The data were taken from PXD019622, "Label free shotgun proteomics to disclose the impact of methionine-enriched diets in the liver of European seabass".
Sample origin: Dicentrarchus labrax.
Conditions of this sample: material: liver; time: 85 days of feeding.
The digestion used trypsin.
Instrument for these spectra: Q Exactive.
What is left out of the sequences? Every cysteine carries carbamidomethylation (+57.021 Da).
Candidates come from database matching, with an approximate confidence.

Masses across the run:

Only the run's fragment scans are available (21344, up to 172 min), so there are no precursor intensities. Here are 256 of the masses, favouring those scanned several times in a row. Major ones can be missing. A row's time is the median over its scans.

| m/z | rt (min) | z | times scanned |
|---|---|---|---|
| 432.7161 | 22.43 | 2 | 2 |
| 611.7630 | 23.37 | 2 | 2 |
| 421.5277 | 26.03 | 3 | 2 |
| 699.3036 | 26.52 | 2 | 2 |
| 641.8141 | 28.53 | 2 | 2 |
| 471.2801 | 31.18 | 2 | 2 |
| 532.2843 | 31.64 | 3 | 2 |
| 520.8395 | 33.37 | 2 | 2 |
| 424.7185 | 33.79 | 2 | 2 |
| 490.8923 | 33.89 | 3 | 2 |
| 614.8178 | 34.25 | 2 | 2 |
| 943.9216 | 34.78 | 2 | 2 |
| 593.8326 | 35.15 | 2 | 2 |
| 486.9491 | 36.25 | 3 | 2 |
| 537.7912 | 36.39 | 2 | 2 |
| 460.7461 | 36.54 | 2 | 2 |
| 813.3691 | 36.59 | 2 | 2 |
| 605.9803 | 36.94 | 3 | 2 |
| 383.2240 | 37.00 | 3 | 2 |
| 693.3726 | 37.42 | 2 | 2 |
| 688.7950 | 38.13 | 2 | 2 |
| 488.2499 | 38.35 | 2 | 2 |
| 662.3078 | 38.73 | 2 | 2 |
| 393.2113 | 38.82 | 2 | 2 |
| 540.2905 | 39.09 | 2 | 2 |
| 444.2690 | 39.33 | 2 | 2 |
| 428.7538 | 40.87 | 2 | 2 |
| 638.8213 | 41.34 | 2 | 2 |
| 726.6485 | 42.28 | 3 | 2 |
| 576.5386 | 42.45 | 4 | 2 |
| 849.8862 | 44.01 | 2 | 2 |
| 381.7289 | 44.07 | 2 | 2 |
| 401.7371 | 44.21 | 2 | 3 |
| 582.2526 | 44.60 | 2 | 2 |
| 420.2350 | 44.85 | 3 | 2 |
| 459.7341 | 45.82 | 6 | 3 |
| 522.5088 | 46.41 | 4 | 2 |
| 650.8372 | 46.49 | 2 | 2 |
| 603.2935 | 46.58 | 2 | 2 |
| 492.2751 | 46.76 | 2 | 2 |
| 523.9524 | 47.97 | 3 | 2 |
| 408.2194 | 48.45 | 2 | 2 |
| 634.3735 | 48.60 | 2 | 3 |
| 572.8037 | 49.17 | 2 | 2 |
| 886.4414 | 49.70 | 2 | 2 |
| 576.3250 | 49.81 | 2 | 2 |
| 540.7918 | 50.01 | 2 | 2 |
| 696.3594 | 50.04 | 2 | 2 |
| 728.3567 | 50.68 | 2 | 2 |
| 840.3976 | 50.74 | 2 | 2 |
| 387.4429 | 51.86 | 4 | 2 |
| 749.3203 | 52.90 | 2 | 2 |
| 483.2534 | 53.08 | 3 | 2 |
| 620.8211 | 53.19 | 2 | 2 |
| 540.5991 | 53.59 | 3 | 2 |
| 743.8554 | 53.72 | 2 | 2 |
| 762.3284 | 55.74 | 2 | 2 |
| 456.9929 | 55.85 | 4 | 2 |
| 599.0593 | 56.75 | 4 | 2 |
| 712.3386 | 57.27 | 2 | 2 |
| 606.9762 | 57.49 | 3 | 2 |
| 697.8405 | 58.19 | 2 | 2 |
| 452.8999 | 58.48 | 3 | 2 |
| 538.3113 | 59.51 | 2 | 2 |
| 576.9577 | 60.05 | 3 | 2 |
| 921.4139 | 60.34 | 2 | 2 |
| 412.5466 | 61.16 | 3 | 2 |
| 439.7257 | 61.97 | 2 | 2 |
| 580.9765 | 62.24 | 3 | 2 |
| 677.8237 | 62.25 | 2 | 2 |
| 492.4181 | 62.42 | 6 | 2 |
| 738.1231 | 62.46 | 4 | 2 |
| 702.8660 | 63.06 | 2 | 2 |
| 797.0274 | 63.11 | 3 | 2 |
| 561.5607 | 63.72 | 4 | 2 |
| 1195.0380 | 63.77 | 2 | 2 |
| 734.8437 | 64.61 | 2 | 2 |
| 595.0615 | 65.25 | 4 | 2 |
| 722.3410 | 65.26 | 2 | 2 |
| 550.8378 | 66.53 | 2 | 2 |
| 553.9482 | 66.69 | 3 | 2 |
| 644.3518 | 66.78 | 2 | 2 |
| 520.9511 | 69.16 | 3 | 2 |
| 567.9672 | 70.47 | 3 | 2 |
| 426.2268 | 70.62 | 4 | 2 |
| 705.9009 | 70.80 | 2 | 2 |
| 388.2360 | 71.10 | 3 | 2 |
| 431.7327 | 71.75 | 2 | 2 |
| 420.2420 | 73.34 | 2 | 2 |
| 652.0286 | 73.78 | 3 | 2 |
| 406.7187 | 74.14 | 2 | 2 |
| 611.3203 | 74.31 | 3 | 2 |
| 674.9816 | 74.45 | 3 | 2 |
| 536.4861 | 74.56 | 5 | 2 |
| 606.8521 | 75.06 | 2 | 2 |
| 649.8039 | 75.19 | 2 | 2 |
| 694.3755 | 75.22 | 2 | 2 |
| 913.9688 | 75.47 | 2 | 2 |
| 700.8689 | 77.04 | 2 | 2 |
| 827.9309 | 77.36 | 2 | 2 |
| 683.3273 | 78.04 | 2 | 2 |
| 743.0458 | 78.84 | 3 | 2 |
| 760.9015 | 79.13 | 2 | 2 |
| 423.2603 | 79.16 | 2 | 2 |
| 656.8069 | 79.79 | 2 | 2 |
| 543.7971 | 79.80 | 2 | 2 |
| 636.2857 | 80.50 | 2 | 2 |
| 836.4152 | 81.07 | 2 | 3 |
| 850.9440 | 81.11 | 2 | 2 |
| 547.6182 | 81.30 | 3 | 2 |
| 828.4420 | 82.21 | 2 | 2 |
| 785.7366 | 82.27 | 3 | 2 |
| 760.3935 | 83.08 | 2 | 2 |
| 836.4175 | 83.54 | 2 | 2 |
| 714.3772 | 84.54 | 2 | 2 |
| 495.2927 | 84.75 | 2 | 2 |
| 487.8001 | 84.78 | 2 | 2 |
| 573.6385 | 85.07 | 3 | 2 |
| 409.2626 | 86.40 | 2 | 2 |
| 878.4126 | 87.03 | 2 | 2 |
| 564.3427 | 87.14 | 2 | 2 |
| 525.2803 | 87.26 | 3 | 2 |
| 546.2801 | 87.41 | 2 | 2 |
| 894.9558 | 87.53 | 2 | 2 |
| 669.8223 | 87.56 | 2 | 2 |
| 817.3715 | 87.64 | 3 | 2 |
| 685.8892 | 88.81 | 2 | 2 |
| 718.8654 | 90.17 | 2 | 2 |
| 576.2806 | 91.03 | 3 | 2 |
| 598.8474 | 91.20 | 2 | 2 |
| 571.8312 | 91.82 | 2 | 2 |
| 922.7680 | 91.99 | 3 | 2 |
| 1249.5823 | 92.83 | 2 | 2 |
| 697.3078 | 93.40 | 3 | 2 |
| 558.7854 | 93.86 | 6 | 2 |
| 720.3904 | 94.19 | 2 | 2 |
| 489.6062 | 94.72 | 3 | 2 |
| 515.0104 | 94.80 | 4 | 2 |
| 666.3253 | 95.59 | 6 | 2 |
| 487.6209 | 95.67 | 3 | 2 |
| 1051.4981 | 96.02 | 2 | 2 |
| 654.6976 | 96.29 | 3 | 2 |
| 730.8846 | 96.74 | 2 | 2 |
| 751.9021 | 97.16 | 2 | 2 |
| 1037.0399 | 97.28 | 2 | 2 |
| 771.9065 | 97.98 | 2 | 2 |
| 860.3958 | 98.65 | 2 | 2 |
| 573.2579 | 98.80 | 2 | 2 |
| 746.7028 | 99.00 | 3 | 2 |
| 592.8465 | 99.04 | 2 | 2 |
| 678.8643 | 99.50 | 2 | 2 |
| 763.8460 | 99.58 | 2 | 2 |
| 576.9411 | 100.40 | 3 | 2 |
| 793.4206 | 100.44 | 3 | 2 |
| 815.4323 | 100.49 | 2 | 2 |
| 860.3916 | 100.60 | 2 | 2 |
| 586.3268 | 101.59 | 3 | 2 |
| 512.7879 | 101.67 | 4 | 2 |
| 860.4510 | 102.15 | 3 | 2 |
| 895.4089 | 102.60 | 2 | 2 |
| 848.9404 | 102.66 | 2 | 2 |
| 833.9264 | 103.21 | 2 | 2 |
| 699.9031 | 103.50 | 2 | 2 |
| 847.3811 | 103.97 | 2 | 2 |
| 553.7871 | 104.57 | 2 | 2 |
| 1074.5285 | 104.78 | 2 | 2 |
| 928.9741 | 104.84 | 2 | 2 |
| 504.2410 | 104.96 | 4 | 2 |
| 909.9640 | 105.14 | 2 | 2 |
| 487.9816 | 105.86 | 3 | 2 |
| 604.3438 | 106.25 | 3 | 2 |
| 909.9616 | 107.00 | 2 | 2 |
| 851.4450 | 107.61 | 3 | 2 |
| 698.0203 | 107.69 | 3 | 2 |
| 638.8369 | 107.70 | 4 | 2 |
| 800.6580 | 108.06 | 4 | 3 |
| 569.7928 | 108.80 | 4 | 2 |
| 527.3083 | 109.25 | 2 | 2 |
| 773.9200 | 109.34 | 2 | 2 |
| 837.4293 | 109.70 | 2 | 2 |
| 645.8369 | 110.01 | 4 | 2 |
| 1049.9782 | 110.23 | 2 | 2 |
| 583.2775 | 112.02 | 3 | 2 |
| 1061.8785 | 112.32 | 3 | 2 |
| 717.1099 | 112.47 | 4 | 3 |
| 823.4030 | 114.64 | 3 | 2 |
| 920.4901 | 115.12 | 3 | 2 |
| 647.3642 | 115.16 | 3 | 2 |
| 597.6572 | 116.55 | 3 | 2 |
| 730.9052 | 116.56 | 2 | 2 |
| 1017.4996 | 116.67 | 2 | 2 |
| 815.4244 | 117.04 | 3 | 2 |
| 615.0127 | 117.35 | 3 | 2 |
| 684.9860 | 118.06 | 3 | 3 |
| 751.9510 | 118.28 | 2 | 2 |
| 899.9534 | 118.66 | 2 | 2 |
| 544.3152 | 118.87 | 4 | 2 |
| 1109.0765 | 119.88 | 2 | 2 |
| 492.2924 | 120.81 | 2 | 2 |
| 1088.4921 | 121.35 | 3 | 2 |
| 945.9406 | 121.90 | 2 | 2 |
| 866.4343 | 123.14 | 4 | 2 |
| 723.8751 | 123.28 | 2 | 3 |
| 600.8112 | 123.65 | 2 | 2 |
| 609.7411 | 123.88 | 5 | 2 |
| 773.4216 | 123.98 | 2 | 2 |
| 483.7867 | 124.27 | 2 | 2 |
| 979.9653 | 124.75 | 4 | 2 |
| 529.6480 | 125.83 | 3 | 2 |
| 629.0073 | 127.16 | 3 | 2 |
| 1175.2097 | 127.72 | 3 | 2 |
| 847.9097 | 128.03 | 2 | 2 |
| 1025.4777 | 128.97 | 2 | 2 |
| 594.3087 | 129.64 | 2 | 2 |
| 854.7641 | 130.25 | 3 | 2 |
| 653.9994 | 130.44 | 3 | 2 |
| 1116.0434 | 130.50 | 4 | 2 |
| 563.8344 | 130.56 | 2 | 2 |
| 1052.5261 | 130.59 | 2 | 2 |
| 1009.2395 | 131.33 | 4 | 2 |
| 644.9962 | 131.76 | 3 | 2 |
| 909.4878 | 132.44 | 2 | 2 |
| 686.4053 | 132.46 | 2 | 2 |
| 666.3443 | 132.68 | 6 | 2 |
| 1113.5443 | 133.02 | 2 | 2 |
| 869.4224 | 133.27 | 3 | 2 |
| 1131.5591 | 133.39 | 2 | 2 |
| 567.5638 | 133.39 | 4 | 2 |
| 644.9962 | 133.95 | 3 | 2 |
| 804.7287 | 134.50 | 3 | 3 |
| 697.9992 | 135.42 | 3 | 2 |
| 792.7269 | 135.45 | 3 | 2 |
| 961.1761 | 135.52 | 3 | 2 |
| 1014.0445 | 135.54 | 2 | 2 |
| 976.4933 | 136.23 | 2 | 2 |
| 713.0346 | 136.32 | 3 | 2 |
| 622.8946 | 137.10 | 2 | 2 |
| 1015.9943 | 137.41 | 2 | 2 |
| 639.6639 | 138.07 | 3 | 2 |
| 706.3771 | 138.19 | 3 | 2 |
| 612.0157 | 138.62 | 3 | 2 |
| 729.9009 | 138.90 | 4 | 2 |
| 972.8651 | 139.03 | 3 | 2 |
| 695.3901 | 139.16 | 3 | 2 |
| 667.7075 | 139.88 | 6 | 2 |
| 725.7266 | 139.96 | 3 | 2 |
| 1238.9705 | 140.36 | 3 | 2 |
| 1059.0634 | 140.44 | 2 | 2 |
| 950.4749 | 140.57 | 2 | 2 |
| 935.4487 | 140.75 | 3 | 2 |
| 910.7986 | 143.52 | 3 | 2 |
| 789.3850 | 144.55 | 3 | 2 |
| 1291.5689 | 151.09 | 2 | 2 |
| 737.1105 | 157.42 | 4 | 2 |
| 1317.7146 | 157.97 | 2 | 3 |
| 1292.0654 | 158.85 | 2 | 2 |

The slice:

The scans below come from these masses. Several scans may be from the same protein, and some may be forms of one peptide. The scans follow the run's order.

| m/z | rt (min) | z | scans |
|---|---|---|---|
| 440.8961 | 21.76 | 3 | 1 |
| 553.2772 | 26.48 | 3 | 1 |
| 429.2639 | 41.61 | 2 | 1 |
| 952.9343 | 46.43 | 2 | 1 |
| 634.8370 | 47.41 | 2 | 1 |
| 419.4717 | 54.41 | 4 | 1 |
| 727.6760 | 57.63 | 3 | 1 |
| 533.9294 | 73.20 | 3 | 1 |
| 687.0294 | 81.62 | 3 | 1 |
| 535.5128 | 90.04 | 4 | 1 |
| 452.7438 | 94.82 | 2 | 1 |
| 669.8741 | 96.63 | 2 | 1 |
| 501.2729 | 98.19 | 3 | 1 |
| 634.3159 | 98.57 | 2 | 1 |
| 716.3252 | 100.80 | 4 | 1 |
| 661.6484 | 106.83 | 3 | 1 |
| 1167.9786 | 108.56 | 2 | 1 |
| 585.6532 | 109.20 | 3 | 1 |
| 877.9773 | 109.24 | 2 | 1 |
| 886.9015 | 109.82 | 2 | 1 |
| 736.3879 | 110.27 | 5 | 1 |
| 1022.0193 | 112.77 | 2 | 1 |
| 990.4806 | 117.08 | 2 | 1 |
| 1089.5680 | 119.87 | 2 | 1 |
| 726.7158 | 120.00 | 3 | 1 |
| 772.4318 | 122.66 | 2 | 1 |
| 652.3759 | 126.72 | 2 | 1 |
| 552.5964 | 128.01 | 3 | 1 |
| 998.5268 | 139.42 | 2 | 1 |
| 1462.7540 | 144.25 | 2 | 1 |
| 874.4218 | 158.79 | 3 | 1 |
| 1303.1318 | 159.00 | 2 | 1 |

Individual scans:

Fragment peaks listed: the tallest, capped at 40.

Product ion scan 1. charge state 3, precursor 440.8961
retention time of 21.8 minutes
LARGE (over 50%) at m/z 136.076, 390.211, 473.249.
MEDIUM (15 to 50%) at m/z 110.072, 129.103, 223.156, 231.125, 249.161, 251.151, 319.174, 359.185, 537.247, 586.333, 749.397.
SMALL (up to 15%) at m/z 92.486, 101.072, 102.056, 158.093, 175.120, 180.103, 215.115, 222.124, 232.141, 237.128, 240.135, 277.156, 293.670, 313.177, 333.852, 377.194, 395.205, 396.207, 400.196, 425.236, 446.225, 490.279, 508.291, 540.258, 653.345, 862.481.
Interpretation: EKHIYLM(ox)ASGR
Confidence: 99%
Source protein: Aspartate aminotransferase (got1, A0A8C4F7F1)
Fragment annotation:
a1+ 102.056
H immonium 110.072
Y immonium 136.076
y1-NH3+ 158.093
y1+ 175.120
y2-NH3+ 215.115
internal HI-CO 223.156
y2+ 232.141
b2-H2O+ 240.135
internal IY-CO 249.161
internal HI 251.151
internal IY 277.156
y3+ 319.174
b3-H2O+ 377.194
y4+ 390.211
b3+ 395.205
y5-CH4SO+ 473.249
b4-H2O+ 490.279
b4+ 508.291
y5+ 537.247
y6-CH4SO+ 586.333
b5-H2O+ 653.345
y7-CH4SO+ 749.397
y8-CH4SO+ 862.481

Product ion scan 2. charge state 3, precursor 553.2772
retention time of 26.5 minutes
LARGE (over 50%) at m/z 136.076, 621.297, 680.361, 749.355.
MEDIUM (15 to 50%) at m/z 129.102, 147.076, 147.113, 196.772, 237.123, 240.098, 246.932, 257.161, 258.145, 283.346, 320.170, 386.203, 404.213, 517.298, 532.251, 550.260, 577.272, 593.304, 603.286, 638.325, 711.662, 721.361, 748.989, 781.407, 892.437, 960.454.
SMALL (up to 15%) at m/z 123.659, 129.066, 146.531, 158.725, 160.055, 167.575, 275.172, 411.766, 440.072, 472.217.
Interpretation: YRETAQQTYLEQK
Confidence: 99%
Source protein: Eukaryotic translation initiation factor 3 subunit B (EIF3B, A0A8C4FBR0)
Fragment annotation:
y1-H2O+ 129.102
Y immonium 136.076
y1+ 147.113
y2-H2O+ 257.161
y2-NH3+ 258.145
y2+ 275.172
b2+ 320.170
y3-H2O+ 386.203
y3+ 404.213
y4+ 517.298
b4-H2O+ 532.251
b4+ 550.260
a5+ 593.304
b5-H2O+ 603.286
b5+ 621.297
y5+ 680.361
a6+ 721.361
b6+ 749.355
y6+ 781.407
y7-NH3+ 892.437
b8-H2O+ 960.454

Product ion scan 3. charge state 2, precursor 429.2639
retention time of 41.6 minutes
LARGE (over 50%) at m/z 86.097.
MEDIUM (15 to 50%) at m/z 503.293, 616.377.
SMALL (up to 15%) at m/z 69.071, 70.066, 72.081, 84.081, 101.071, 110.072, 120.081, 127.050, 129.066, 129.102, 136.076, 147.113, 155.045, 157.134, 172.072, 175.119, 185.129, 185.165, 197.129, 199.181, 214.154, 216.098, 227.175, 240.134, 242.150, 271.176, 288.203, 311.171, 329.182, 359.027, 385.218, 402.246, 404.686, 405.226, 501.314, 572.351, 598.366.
Interpretation: GAIITNIR
Confidence: 99%
Source protein: Vigilin (hdlbpa, A0A8C4IMB9)
Fragment annotation:
L/I immonium 86.097
a2+ 101.071
b2+ 129.066
internal AI-CO 157.134
y1+ 175.119
internal AI 185.129
internal II-CO 199.181
a3+ 214.154
internal TN 216.098
internal II 227.175
b3+ 242.150
y2-NH3+ 271.176
y2+ 288.203
internal ITN-H2O 311.171
internal ITN 329.182
y3-NH3+ 385.218
y3+ 402.246
y4+ 503.293
y5-H2O+ 598.366
y5+ 616.377

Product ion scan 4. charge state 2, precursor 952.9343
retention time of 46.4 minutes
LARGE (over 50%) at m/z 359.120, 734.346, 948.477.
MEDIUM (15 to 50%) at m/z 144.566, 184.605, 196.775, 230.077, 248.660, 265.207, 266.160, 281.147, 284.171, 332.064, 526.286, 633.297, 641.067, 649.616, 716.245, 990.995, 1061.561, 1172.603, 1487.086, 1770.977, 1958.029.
Interpretation: NDENQDQITITGYEHK
Confidence: 99%
Source protein: Vigilin (hdlbpa, A0A8C4IMB9)
Fragment annotation:
b2+ 230.077
y2-H2O+ 266.160
y2+ 284.171
b3+ 359.120
y5+ 633.297
b6+ 716.245
y6+ 734.346
y8+ 948.477
y9+ 1061.561
y10-NH3+ 1172.603

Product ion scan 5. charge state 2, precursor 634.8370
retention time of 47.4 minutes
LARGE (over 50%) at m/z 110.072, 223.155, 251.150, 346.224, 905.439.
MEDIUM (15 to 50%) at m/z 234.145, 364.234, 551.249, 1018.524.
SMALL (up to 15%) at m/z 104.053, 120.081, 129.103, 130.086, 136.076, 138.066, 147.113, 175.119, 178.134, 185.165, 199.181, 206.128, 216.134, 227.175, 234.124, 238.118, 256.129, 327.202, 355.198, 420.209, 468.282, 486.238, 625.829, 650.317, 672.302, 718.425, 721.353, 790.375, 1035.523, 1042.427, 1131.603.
Interpretation: HLLPSAVMGESK
Confidence: 99%
Source protein: 14-3-3 protein epsilon (ywhae1, A0A8P4GQE6)
Fragment annotation:
M immonium 104.053
H immonium 110.072
y1-H2O+ 129.103
y1-NH3+ 130.086
y1+ 147.113
internal LL-CO 199.181
y2-H2O+ 216.134
a2+ 223.155
internal LL 227.175
y2+ 234.145
internal PSA-H2O 238.118
b2+ 251.150
internal PSA 256.129
b3-H2O+ 346.224
internal PSAV 355.198
b3+ 364.234
y4+ 420.209
internal PSAVM 486.238
y5+ 551.249
prec-H2O++ 625.829
y6+ 650.317
b7+ 718.425
y7+ 721.353
y8-H2O+ 790.375
y9+ 905.439
y10+ 1018.524
b10+ 1035.523
y11+ 1131.603

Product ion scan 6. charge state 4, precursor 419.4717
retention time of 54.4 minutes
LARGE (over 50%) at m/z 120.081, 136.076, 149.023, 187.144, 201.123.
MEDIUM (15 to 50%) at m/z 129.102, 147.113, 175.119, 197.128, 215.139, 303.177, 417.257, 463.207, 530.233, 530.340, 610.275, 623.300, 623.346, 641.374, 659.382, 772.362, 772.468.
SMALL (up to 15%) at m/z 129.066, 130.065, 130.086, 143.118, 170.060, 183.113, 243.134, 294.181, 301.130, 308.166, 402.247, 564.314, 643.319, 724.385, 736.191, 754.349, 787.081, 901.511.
Interpretation: MGAYHTIELELNRK
Confidence: 90%
Source protein: Protein pelota homolog (pelo, A0A8P4KBG5)
Fragment annotation:
y1-H2O+ 129.102
y1-NH3+ 130.086
Y immonium 136.076
y1+ 147.113
y3+ 417.257
y4+ 530.340
y5-H2O+ 641.374
y5+ 659.382
y6+ 772.468
y7+ 901.511

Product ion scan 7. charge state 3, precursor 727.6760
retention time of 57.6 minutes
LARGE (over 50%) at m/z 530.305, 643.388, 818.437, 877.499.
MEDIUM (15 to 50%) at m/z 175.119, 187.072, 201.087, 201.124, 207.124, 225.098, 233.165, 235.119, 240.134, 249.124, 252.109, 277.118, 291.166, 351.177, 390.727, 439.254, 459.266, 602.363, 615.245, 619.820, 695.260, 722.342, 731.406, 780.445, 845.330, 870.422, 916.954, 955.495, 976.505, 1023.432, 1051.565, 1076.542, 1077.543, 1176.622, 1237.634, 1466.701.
Interpretation: (pyro)-QMEKDETVGESSPHIANIGR
Confidence: 90%
Source protein: F-actin-capping protein subunit beta (capzb, A0A8C4EBM5)
Fragment annotation:
y1+ 175.119
y7++ 390.727
y8++ 439.254
y4+ 459.266
y5+ 530.305
b5+ 615.245
y6+ 643.388
y7+ 780.445
b7+ 845.330
y8+ 877.499
y10+ 1051.565
y12+ 1237.634

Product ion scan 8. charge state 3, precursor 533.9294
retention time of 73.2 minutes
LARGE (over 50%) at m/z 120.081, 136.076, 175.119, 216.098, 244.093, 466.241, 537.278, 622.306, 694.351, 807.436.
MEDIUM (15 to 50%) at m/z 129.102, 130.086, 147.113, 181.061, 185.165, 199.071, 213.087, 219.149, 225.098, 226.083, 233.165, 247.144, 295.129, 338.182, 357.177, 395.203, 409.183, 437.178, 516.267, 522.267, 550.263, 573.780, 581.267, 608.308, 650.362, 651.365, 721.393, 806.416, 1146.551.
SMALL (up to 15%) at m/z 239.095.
Interpretation: NEIPDSHILDQYR
Confidence: 99%
Source protein: Cystathionine beta-synthase (LOC127378551, A0A8C4F3S7)
Fragment annotation:
Y immonium 136.076
y1+ 175.119
internal PD 213.087
a2+ 216.098
internal SH 225.098
b2-H2O+ 226.083
b2+ 244.093
y2+ 338.182
b3+ 357.177
internal PDSH 437.178
y3+ 466.241
y8++ 516.267
internal PDSHI 550.263
y9++ 573.780
y4+ 581.267
y10++ 622.306
y5+ 694.351
y6+ 807.436
y9+ 1146.551

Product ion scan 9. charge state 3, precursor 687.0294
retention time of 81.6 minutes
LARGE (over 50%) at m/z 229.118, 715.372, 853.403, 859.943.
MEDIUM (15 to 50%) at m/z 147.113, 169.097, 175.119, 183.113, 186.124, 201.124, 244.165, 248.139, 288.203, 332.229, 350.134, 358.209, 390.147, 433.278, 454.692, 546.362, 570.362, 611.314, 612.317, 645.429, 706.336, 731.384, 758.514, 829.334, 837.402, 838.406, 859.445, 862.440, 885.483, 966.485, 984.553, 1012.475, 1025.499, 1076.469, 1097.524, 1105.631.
Interpretation: IDLPAENSNSEMIVITGKK
Confidence: 99%
Source protein: Vigilin (hdlbpa, A0A8C4IMB9)
Fragment annotation:
y1+ 147.113
a2+ 201.124
b2+ 229.118
y3+ 332.229
y4+ 433.278
y5+ 546.362
y6+ 645.429
y7+ 758.514
y16++ 859.445
y16++ isotope 859.943
y10+ 1105.631
Likely interfering peptide: YGEYFPGTGDLR (2+, m/z 687.82): y1+ 175.119, y2+ 288.203, b3+ 350.134, y7+ 715.372, y8+ 862.440, y9+ 1025.499

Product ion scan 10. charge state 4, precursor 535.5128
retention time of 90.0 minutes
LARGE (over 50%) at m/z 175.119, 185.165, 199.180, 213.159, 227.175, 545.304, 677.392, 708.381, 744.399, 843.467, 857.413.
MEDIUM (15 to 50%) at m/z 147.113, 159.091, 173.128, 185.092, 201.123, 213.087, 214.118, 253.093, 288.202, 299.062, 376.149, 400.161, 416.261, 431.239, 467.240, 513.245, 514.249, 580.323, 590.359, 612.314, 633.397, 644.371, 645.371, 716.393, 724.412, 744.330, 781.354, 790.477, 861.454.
Interpretation: DPAGMDPDHVWQLSSSLKR
Confidence: 90%
Source protein: Signal peptidase complex subunit 2 (A0A8P4KD17)
Fragment annotation:
W immonium 159.091
y1+ 175.119
a2+ 185.092
b2+ 213.087
y5+ 590.359
y6+ 677.392
y7+ 790.477

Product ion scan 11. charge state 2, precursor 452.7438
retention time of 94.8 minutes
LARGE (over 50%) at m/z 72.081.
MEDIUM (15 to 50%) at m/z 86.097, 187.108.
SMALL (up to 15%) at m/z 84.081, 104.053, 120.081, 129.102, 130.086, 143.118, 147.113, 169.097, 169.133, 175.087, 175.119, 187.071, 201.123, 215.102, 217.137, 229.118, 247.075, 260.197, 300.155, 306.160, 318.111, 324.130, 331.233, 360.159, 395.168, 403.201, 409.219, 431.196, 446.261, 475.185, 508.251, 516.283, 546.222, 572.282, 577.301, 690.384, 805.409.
Interpretation: VDLMDALK
Confidence: 99%
Source protein: F-actin-capping protein subunit beta (capzb, A0A8C4EBM5)
Fragment annotation:
V immonium 72.081
K-NH3 immonium 84.081
L/I immonium 86.097
M immonium 104.053
y1-H2O+ 129.102
y1-NH3+ 130.086
y1+ 147.113
internal DA 187.071
a2+ 187.108
internal DL-CO 201.123
b2+ 215.102
internal DL 229.118
internal MD 247.075
y2+ 260.197
internal DAL 300.155
internal MDA 318.111
y3+ 331.233
internal DLM 360.159
internal LMDA 431.196
y4+ 446.261
internal DLMD 475.185
y5+ 577.301
y6+ 690.384
y7+ 805.409

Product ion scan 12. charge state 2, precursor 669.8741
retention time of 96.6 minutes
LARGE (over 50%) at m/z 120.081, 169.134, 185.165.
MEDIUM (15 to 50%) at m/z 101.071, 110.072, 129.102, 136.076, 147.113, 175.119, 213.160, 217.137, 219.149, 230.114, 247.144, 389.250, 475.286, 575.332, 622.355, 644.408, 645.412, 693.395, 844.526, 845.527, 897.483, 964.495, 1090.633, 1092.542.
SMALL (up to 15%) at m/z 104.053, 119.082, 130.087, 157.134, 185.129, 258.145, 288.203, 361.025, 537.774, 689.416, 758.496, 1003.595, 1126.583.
Interpretation: VLTQGFAFSLQK
Confidence: 99%
Source protein: Ribosyldihydronicotinamide dehydrogenase [quinone] (nqo1, A0A8C4I3X1)
Fragment annotation:
Q immonium 101.071
F immonium 120.081
y1-H2O+ 129.102
y1-NH3+ 130.087
y1+ 147.113
a2+ 185.165
b2+ 213.160
y2-NH3+ 258.145
y4+ 475.286
y5+ 622.355
y6+ 693.395
y8+ 897.483
y10+ 1126.583

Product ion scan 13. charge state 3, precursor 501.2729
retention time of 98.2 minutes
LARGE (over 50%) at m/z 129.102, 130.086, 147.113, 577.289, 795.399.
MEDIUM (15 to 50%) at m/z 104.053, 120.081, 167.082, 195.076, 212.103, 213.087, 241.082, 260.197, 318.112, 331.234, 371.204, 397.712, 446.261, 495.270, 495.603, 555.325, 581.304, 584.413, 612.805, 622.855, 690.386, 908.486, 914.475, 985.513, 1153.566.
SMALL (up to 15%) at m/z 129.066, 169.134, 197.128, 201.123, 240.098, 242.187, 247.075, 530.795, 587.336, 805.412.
Against scan 11, the neutral mass is about 597.32 Da heavier. Shared peaks include scan 11's y1+, y2+, y3+, y4+, y6+ and y7+.
Interpretation: QEALRVDLMDALK
Confidence: 99%
Source protein: F-actin-capping protein subunit beta (capzb, A0A8C4EBM5)
Fragment annotation:
M immonium 104.053
y1-H2O+ 129.102
y1-NH3+ 130.086
y1+ 147.113
b2-H2O+ 240.098
b2-NH3+ 241.082
y2-H2O+ 242.187
internal MD 247.075
y2+ 260.197
internal MDA 318.112
y3+ 331.234
internal RVD 371.204
b7-H2O++ 397.712
y4+ 446.261
prec-H2O+++ 495.270
prec-H2O+++ isotope 495.603
y9++ 530.795
b10-H2O++ 577.289
b5-NH3+ 581.304
y10++ 587.336
b11-H2O++ 612.805
y11++ 622.855
y6+ 690.386
b7-NH3+ 795.399
y7+ 805.412
b8-NH3+ 908.486
b10-H2O+ 1153.566

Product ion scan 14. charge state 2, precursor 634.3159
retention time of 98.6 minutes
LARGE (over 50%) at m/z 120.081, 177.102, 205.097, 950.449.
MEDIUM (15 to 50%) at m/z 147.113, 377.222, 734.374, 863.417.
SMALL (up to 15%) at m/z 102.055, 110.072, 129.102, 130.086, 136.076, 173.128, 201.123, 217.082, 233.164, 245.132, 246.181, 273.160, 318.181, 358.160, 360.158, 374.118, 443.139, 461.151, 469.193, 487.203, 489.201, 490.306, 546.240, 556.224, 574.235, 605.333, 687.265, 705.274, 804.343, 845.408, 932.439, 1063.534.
Interpretation: GFLSEEDLMVK
Confidence: 99%
Source protein: Cystathionine beta-synthase (LOC127378551, A0A8C4F3S7)
Fragment annotation:
E immonium 102.055
F immonium 120.081
y1-H2O+ 129.102
y1-NH3+ 130.086
y1+ 147.113
internal LS-CO 173.128
a2+ 177.102
internal LS 201.123
b2+ 205.097
internal SE 217.082
internal LM 245.132
y2+ 246.181
b3+ 318.181
internal EDL 358.160
internal DLM 360.158
internal EED 374.118
y3+ 377.222
internal SEED 461.151
internal EEDL 487.203
internal EDLM 489.201
y4+ 490.306
y5+ 605.333
y6+ 734.374
y7-H2O+ 845.408
y7+ 863.417
y8-H2O+ 932.439
y8+ 950.449
y9+ 1063.534

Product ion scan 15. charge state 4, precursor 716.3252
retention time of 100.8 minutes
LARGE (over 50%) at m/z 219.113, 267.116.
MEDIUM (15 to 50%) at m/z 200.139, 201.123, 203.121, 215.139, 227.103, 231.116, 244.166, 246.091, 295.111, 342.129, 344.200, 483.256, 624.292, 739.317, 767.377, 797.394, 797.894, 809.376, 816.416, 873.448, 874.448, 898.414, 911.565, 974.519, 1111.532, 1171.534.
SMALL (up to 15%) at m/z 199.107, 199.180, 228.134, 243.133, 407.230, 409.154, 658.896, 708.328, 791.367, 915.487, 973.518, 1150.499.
Interpretation: YMNISDEWETPEKQPFKDFGNMR
Confidence: 90%
Source protein: Eukaryotic translation initiation factor 3 subunit B (EIF3B, A0A8C4FBR0)
Fragment annotation:
a2+ 267.116
b2+ 295.111
b3+ 409.154
internal PEKQ 483.256
y5+ 624.292
y6+ 739.317
y13++ 797.394
y13++ isotope 797.894
y9+ 1111.532

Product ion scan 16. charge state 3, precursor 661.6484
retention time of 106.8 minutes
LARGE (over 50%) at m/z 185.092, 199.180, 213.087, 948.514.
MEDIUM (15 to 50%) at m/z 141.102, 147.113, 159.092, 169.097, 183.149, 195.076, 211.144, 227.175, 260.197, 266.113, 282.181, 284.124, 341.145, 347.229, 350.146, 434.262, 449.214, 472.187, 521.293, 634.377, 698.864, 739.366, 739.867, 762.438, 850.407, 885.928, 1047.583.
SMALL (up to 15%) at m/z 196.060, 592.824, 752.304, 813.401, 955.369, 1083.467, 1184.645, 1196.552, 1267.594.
Compared with scan 10, the neutral mass is about 156.10 Da lighter. Shared peaks include that scan's b2+. Shifted by that mass: that scan's y5+ to 434.262 (y4+ here), y6+ to 521.293 (y5+ here), y7+ to 634.377 (y6+ here).
Interpretation: DPAGMDPDHVWQLSSSLK
Confidence: 99%
Source protein: Signal peptidase complex subunit 2 (A0A8P4KD17)
Fragment annotation:
internal PA-CO 141.102
y1+ 147.113
W immonium 159.092
internal PA 169.097
a2+ 185.092
b2-H2O+ 195.076
b2+ 213.087
y2+ 260.197
b3-H2O+ 266.113
b3+ 284.124
b4+ 341.145
y3+ 347.229
internal PDH 350.146
y4+ 434.262
internal PDHV 449.214
b5+ 472.187
y5+ 521.293
y10++ 592.824
y6+ 634.377
y12++ 698.864
y7+ 762.438
y15++ 850.407
y16++ 885.928
y8+ 948.514
y9+ 1047.583
y10+ 1184.645

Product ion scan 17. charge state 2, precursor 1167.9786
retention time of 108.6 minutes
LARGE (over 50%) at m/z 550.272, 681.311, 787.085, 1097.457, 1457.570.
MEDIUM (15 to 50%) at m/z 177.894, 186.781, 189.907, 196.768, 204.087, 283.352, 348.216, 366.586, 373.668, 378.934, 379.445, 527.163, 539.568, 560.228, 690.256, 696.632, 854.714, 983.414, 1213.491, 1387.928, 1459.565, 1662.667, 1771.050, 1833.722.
Interpretation: LGGGMSGGGGFGGMDNMGNMGGFGGR
Confidence: 60%
Source protein: Heterogeneous nuclear ribonucleoprotein M (myef2, A0A8C4IT06), if the peptide is right
Fragment annotation:
y6+ 550.272
y7+ 681.311
y10+ 983.414
y11+ 1097.457
y15+ 1457.570

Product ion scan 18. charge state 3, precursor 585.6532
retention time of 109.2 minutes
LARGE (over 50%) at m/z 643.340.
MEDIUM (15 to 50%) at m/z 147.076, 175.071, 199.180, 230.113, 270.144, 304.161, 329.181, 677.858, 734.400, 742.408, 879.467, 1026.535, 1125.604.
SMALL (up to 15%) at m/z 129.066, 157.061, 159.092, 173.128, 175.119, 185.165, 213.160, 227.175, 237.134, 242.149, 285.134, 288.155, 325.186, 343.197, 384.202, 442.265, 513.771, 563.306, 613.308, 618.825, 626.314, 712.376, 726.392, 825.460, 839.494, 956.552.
Interpretation: SSIITQVFHVPLEER
Confidence: 99%
Source protein: Vigilin (hdlbpa, A0A8C4IMB9)
Fragment annotation:
a2+ 147.076
b2-H2O+ 157.061
b2+ 175.071
y1+ 175.119
internal II-CO 199.180
internal II 227.175
internal TQ 230.113
internal HV 237.134
b3-H2O+ 270.144
internal FH 285.134
b3+ 288.155
y2+ 304.161
internal ITQ-H2O 325.186
internal TQV 329.181
internal ITQ 343.197
internal VFH 384.202
internal ITQV 442.265
y8++ 513.771
y9++ 563.306
y10-NH3++ 618.825
y5-NH3+ 626.314
y5+ 643.340
y11++ 677.858
b13++ 726.392
y12++ 734.400
y6+ 742.408
y14-H2O++ 825.460
y7+ 879.467
y8+ 1026.535
y9+ 1125.604

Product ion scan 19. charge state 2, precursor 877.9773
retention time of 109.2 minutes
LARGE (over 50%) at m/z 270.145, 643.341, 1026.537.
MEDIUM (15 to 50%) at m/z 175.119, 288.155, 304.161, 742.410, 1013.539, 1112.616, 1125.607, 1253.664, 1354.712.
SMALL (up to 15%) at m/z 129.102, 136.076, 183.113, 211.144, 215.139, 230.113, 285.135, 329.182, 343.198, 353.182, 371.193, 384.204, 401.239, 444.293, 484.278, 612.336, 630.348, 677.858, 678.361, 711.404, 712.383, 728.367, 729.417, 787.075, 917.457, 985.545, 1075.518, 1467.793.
The same neutral mass as scan 18, in a different charge state and at about the same time. Recurring here: scan 18's b3+, y1+, y2+, y5+, y6+, y8+, y9+ and y11++.
Interpretation: SSIITQVFHVPLEER
Confidence: 99%
Source protein: Vigilin (hdlbpa, A0A8C4IMB9)
Fragment annotation:
y1+ 175.119
internal PL 211.144
internal IT 215.139
internal TQ 230.113
b3-H2O+ 270.145
internal FH 285.135
b3+ 288.155
y2+ 304.161
internal TQV 329.182
internal ITQ 343.198
internal VFH 384.204
b4+ 401.239
b5-H2O+ 484.278
b6-H2O+ 612.336
b6+ 630.348
y5+ 643.341
y11++ 677.858
y11++ isotope 678.361
b7-H2O+ 711.404
b7-NH3+ 712.383
b7+ 729.417
y6+ 742.410
a9+ 985.545
b9+ 1013.539
y8+ 1026.537
b10+ 1112.616
y9+ 1125.607
y10+ 1253.664
y11+ 1354.712
y12+ 1467.793

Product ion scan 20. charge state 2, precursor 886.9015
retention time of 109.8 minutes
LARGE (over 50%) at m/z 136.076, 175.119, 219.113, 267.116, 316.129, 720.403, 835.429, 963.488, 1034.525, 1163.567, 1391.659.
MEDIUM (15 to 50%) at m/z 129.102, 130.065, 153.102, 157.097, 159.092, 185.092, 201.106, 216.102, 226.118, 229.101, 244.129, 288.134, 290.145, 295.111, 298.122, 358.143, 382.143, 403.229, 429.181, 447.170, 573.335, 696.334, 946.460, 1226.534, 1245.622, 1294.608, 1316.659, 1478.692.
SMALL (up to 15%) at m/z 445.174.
Interpretation: YMSPMEAQDFGIIDR
Confidence: 99%
Source protein: ATP-dependent Clp protease proteolytic subunit (clpp, A0A8C4IQA2)
Fragment annotation:
Y immonium 136.076
internal SP-CO 157.097
y1+ 175.119
internal SP 185.092
internal PM-CO 201.106
internal PM 229.101
a2+ 267.116
y2+ 290.145
b2+ 295.111
internal PME 358.143
b3+ 382.143
y3+ 403.229
internal PMEA 429.181
internal SPME 445.174
internal MSPM 447.170
y5+ 573.335
y12++ 696.334
y6+ 720.403
y7+ 835.429
y8-NH3+ 946.460
y8+ 963.488
y9+ 1034.525
y10+ 1163.567
y11+ 1294.608
y12+ 1391.659
y13+ 1478.692

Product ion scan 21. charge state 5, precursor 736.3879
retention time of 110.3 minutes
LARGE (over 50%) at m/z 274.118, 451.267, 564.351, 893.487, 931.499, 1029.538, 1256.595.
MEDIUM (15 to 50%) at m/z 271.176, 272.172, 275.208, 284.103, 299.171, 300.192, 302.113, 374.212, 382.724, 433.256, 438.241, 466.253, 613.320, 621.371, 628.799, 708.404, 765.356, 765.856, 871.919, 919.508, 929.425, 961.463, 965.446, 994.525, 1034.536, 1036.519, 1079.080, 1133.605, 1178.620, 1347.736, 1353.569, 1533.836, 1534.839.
Interpretation: HVTIIGSGQMGAGIAQVAASTGHSVTLVDTSDDILKK
Confidence: 90%
Source protein: Hydroxyacyl-coenzyme A dehydrogenase, mitochondrial (hadh, A0A8C4ENF5)
Fragment annotation:
y2+ 275.208
internal AQV 299.171
y5-NH3++ 300.192
b8-H2O++ 374.212
b4-H2O+ 433.256
b9-H2O++ 438.241
b4+ 451.267
b5+ 564.351
b6+ 621.371
b7+ 708.404
b9+ 893.487
y8+ 919.508
y20++ 1029.538
y9+ 1034.536
y21++ 1079.080
y10+ 1133.605
y23++ 1178.620
y12+ 1347.736
y14+ 1533.836
y14+ isotope 1534.839

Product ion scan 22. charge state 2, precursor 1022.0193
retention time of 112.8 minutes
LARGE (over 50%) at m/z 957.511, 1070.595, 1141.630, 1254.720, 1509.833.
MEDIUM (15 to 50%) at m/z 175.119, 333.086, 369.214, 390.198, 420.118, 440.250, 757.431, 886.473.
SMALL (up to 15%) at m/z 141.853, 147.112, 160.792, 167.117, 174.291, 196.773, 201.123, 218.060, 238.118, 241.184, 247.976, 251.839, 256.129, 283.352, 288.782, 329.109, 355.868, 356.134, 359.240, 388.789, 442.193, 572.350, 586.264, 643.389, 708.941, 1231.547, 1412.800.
Interpretation: unassigned

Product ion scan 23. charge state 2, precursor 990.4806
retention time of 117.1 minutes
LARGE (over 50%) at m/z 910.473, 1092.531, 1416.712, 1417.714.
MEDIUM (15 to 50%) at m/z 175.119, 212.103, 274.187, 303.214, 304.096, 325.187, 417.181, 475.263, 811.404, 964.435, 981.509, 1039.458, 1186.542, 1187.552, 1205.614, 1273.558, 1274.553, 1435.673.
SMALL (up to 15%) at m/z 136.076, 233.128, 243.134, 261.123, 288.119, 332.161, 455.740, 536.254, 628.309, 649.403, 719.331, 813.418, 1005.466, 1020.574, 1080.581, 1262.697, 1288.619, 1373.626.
Interpretation: LGMDFPNLPYLEDGDRK
Confidence: 90%
Source protein: glutathione transferase (A0A8C4HZ74)
Fragment annotation:
Y immonium 136.076
y2+ 303.214
internal GMD 304.096
internal PNL 325.187
b4+ 417.181
y4+ 475.263
y6+ 719.331
y9+ 1092.531
y10+ 1205.614
y12+ 1416.712
y12+ isotope 1417.714

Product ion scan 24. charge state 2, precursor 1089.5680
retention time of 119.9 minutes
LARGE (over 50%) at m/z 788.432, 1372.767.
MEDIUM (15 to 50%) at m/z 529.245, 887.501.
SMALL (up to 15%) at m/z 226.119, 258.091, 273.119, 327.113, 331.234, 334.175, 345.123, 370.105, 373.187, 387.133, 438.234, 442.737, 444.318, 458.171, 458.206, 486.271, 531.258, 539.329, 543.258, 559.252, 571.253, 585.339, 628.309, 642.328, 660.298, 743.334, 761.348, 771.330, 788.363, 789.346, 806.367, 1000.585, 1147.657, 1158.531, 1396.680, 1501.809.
Interpretation: LGYAGNTEPQFIVPSCIAIK
Confidence: 90%
Source protein: Actin-related protein 3 (LOC127366200, A0A8C4HAY6)
Fragment annotation:
internal PQ 226.119
internal GNT 273.119
internal PSC-H2O 327.113
y3+ 331.234
b3+ 334.175
internal PSC 345.123
internal PQF 373.187
y4+ 444.318
internal PSCI 458.206
internal PQFI 486.271
internal PSCIA 529.245
b6-NH3+ 559.252
internal PQFIV 585.339
internal PSCIAI 642.328
b7-NH3+ 660.298
b8-H2O+ 788.363
y7+ 788.432
b8-NH3+ 789.346
b8+ 806.367
y8+ 887.501
y9+ 1000.585
y10+ 1147.657
y12+ 1372.767
y13+ 1501.809

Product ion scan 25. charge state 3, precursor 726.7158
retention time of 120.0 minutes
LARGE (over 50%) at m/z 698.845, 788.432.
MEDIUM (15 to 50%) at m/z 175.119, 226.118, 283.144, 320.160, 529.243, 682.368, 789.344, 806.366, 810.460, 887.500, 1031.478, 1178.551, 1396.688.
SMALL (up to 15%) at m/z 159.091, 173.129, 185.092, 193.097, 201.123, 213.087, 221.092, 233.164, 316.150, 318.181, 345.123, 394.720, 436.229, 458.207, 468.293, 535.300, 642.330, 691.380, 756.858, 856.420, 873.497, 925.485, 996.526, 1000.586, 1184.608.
The same neutral mass as scan 24, in a different charge state and at about the same time. Recurring here: that scan's b8+, y7+, y8+ and y9+.
Interpretation: LGYAGNTEPQFIVPSCIAIK
Confidence: 90%
Source protein: Actin-related protein 3 (LOC127366200, A0A8C4HAY6)
Fragment annotation:
internal PSC 345.123
y7++ 394.720
internal PSCI 458.207
internal PSCIA 529.243
internal PSCIAI 642.330
y6+ 691.380
y7+ 788.432
b8-NH3+ 789.344
b8+ 806.366
y8+ 887.500
y9+ 1000.586
b10+ 1031.478
b11+ 1178.551
Likely interfering peptide: VGYFSLDPDSTADKFVFNR (3+, m/z 726.69): y1+ 175.119, b3+ 320.160, y3+ 436.229, y4+ 535.300, y5+ 682.368, y6+ 810.460, y7+ 925.485, y8+ 996.526, y10+ 1184.608, y12+ 1396.688

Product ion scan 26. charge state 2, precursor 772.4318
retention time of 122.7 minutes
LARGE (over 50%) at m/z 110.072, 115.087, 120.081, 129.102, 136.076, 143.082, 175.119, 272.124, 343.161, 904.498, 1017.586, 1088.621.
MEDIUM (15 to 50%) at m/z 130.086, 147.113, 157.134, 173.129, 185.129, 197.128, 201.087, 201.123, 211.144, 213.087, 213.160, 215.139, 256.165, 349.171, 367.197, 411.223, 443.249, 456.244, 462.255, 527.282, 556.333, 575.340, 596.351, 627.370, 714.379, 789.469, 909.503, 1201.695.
Interpretation: AAEALAIDTLLISDK
Confidence: 99%
Source protein: Protein pelota homolog (pelo, A0A8P4KBG5)
Fragment annotation:
a2+ 115.087
y1-H2O+ 129.102
y1-NH3+ 130.086
b2+ 143.082
y1+ 147.113
internal AL-CO 157.134
internal IS-CO 173.129
internal AL 185.129
internal TL-H2O 197.128
internal AE 201.087
internal IS 201.123
internal TL 215.139
internal ALA 256.165
b3+ 272.124
b4+ 343.161
y3+ 349.171
internal IDTL 443.249
b5+ 456.244
y4+ 462.255
b6+ 527.282
y5+ 575.340
y7+ 789.469
y8+ 904.498
y9+ 1017.586
y10+ 1088.621
y11+ 1201.695

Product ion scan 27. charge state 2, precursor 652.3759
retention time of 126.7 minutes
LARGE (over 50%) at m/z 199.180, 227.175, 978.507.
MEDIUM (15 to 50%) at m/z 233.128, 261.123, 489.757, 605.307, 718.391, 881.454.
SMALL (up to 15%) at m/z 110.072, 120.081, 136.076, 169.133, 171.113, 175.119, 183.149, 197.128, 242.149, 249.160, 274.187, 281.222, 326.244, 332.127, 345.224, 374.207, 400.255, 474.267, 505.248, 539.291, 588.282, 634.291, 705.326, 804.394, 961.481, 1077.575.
Interpretation: LLVPYIMEAVR
Confidence: 99%
Source protein: Hydroxyacyl-coenzyme A dehydrogenase, mitochondrial (hadh, A0A8C4ENF5)
Fragment annotation:
Y immonium 136.076
internal VP-CO 169.133
internal AV 171.113
y1+ 175.119
internal VP 197.128
a2+ 199.180
b2+ 227.175
internal PY-CO 233.128
internal PY 261.123
y2+ 274.187
b3+ 326.244
internal MEA 332.127
y3+ 345.224
internal PYI 374.207
y4+ 474.267
y8++ 489.757
internal PYIM 505.248
y9++ 539.291
y5-NH3+ 588.282
y5+ 605.307
internal PYIME 634.291
internal PYIMEA 705.326
y6+ 718.391
y7+ 881.454
y8-NH3+ 961.481
y8+ 978.507
y9+ 1077.575

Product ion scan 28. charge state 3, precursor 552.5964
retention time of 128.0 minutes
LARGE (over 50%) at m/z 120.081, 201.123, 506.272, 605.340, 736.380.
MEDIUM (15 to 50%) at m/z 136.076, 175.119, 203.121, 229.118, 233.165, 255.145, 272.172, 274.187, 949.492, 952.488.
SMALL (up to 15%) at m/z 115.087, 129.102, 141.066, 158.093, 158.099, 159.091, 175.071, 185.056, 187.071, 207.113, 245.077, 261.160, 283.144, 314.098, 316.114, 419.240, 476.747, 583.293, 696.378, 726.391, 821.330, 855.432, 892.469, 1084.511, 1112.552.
Interpretation: DLADEYGGVMVSFPR
Confidence: 99%
Source protein: Vigilin (hdlbpa, A0A8C4IMB9)
Fragment annotation:
F immonium 120.081
Y immonium 136.076
y1-NH3+ 158.093
y1+ 175.119
internal AD 187.071
a2+ 201.123
b2+ 229.118
internal DE 245.077
y2-NH3+ 255.145
y2+ 272.172
internal ADE 316.114
y3+ 419.240
y4+ 506.272
y5+ 605.340
y6+ 736.380
b8+ 821.330
y8+ 892.469
y9+ 949.492
y10+ 1112.552

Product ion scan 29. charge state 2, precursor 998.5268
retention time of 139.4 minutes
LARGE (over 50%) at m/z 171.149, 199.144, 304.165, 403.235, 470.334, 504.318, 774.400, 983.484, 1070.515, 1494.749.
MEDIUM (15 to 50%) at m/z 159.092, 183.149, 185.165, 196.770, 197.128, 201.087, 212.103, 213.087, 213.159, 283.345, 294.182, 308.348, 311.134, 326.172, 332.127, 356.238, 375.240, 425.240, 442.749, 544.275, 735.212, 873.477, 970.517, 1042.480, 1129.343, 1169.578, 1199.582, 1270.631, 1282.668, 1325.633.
Interpretation: VVVGFPDLVSPNEVYSFK
Confidence: 90%
Source protein: von Willebrand factor A domain-containing protein 8 (vwa8, A0A8C4IV58)
Fragment annotation:
a2+ 171.149
b2+ 199.144
y2+ 294.182
internal VGF 304.165
internal PDL 326.172
internal VVGF 403.235
internal PDLV 425.240
y4+ 544.275
y8+ 983.484
y9+ 1070.515
y10+ 1169.578
y11+ 1282.668
y13+ 1494.749

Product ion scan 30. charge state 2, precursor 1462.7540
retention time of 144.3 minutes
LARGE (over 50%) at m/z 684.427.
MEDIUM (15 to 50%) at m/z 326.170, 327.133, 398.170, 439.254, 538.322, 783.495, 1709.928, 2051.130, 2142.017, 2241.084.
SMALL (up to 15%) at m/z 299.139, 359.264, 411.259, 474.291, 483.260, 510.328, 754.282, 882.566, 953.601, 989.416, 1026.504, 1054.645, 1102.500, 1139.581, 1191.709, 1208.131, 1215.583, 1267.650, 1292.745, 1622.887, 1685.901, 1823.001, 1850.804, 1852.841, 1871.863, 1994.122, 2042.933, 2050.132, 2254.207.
Interpretation: YYALCGFGGILSCGLTHTAVVPLDLVK
Confidence: 99%
Source protein: Solute carrier family 25 member 3 (slc25a3a, A0A8C4EJT0)
Fragment annotation:
a2+ 299.139
internal PLD 326.170
b2+ 327.133
y3+ 359.264
b3+ 398.170
internal PLDL 439.254
y4+ 474.291
internal PLDLV 538.322
y6+ 684.427
y7+ 783.495
y8+ 882.566
y9+ 953.601
b9+ 989.416
y10+ 1054.645
b10+ 1102.500
y11+ 1191.709
b11+ 1215.583
y12+ 1292.745
y15+ 1622.887
y16+ 1709.928
y17+ 1823.001
b17-H2O+ 1852.841
b19+ 2042.933
y20+ 2050.132
y20+ isotope 2051.130
b20+ 2142.017
b21+ 2241.084
y22+ 2254.207

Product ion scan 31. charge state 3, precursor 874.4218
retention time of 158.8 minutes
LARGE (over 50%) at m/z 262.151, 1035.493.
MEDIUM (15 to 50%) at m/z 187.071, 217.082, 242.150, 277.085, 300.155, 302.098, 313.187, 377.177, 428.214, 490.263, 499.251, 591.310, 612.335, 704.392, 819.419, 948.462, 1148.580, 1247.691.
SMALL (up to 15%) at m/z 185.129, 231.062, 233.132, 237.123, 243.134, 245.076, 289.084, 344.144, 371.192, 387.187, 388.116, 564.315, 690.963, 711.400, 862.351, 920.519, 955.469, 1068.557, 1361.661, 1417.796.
Interpretation: DAIQAIVDELEEM(ox)ISEDITLDSR
Confidence: 99%
Source protein: Vigilin (hdlbpa, A0A8C4IMB9)
Fragment annotation:
internal AI 185.129
b2+ 187.071
internal SE 217.082
y4-NH3++ 237.123
internal IQ 242.150
internal EL 243.134
internal DE 245.076
y2+ 262.151
internal EM(ox) 277.085
b3+ 300.155
internal AIQ 313.187
internal VDE 344.144
y3+ 377.177
b4+ 428.214
y4+ 490.263
b5+ 499.251
y5+ 591.310
b6+ 612.335
y6+ 704.392
b7+ 711.400
y7+ 819.419
y8+ 948.462
b9+ 955.469
y9+ 1035.493
b10+ 1068.557
y10+ 1148.580

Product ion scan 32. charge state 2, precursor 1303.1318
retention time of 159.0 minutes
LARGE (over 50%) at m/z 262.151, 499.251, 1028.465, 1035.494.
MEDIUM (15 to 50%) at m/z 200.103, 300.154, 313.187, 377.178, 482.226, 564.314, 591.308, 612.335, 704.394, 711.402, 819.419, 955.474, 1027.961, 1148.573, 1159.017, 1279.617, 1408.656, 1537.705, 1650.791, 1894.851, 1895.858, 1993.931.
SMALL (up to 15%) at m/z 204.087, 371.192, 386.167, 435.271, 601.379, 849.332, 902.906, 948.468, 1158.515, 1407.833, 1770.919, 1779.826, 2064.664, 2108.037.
Relative to scan 31, this peptide measures about 15.99 Da lighter. The peaks in common include scan 31's y2+, y3+, y5+, y6+, y7+, y8+, y9+ and y10+.
Interpretation: DAIQAIVDELEEMISEDITLDSR
Confidence: 98%
Source protein: Vigilin (hdlbpa, A0A8C4IMB9)
Fragment annotation:
internal QA 200.103
y2+ 262.151
b3+ 300.154
internal AIQ 313.187
y3+ 377.178
b5-NH3+ 482.226
b5+ 499.251
y5+ 591.308
b6+ 612.335
y6+ 704.394
b7+ 711.402
y7+ 819.419
y8+ 948.468
b9+ 955.474
y9+ 1035.494
y10+ 1148.573
y11+ 1279.617
y12+ 1408.656
y13+ 1537.705
y14+ 1650.791
y15+ 1779.826
y16+ 1894.851
y17+ 1993.931

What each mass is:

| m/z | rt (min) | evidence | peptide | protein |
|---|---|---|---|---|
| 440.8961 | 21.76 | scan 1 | EKHIYLM(ox)ASGR | got1 |
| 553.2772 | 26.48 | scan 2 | YRETAQQTYLEQK | EIF3B |
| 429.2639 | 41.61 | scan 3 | GAIITNIR | hdlbpa |
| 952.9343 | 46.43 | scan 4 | NDENQDQITITGYEHK | hdlbpa |
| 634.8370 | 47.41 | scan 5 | HLLPSAVMGESK | ywhae1 |
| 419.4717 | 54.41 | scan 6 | MGAYHTIELELNRK | pelo |
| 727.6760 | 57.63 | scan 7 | (pyro)-QMEKDETVGESSPHIANIGR | capzb |
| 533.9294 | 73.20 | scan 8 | NEIPDSHILDQYR | Cystathionine beta-synthase (A0A8C4F3S7) |
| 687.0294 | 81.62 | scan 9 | IDLPAENSNSEMIVITGKK | hdlbpa |
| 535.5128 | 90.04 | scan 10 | DPAGMDPDHVWQLSSSLKR | Signal peptidase complex subunit 2 (A0A8P4KD17) |
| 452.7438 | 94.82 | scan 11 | VDLMDALK | capzb |
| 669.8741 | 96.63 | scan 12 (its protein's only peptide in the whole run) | VLTQGFAFSLQK | nqo1 (rests on one peptide) |
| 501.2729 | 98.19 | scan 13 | QEALRVDLMDALK | capzb |
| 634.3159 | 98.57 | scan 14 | GFLSEEDLMVK | Cystathionine beta-synthase (A0A8C4F3S7) |
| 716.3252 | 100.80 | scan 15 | YMNISDEWETPEKQPFKDFGNMR | EIF3B |
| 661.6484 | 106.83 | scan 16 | DPAGMDPDHVWQLSSSLK | Signal peptidase complex subunit 2 (A0A8P4KD17) |
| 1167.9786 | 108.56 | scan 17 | LGGGMSGGGGFGGMDNMGNMGGFGGR (uncertain) | myef2, if the peptide is right |
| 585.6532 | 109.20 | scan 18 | SSIITQVFHVPLEER | hdlbpa |
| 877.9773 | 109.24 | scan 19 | SSIITQVFHVPLEER | hdlbpa |
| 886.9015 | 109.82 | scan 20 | YMSPMEAQDFGIIDR | clpp |
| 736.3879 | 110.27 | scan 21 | HVTIIGSGQMGAGIAQVAASTGHSVTLVDTSDDILKK | hadh |
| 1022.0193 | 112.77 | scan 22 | unknown | - |
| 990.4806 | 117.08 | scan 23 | LGMDFPNLPYLEDGDRK | glutathione transferase (A0A8C4HZ74) |
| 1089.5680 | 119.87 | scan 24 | LGYAGNTEPQFIVPSCIAIK | Actin-related protein 3 (A0A8C4HAY6) |
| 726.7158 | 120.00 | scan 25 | LGYAGNTEPQFIVPSCIAIK | Actin-related protein 3 (A0A8C4HAY6) |
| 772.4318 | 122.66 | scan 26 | AAEALAIDTLLISDK | pelo |
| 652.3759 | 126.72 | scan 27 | LLVPYIMEAVR | hadh |
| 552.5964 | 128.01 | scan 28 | DLADEYGGVMVSFPR | hdlbpa |
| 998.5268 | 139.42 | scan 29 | VVVGFPDLVSPNEVYSFK | vwa8 |
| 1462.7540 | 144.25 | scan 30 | YYALCGFGGILSCGLTHTAVVPLDLVK | slc25a3a |
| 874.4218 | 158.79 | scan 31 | DAIQAIVDELEEM(ox)ISEDITLDSR | hdlbpa |
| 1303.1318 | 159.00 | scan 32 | DAIQAIVDELEEMISEDITLDSR | hdlbpa |

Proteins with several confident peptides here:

- Scans 2 and 15: 2 peptides of Eukaryotic translation initiation factor 3 subunit B (EIF3B, A0A8C4FBR0). These scans cover residues 139-161 and 627-639 of its 680 residues.
- Scans 3, 4, 9, 18, 19, 28, 31 and 32: 6 peptides of Vigilin (hdlbpa, A0A8C4IMB9). These scans cover residues 71-85, 613-631, 823-837, 1069-1076, 1089-1104 and 1110-1132 of its 1280 residues.
- Scans 6 and 26: 2 peptides of Protein pelota homolog (pelo, A0A8P4KBG5). These scans cover residues 98-111 and 304-318 of its 387 residues.
- Scans 7, 11 and 13: 3 peptides of F-actin-capping protein subunit beta (capzb, A0A8C4EBM5). These scans cover residues 213-232 and 272-284 of its 289 residues.
- Scans 8 and 14: 2 peptides of Cystathionine beta-synthase (LOC127378551, A0A8C4F3S7). These scans cover residues 241-253 and 424-434 of its 596 residues.
- Scans 10 and 16: 2 peptides of Signal peptidase complex subunit 2 (A0A8P4KD17). These scans cover residues 141-159 of its 220 residues.
- Scans 21 and 27: 2 peptides of Hydroxyacyl-coenzyme A dehydrogenase, mitochondrial (hadh, A0A8C4ENF5). These scans cover residues 24-60 and 217-227 of its 314 residues.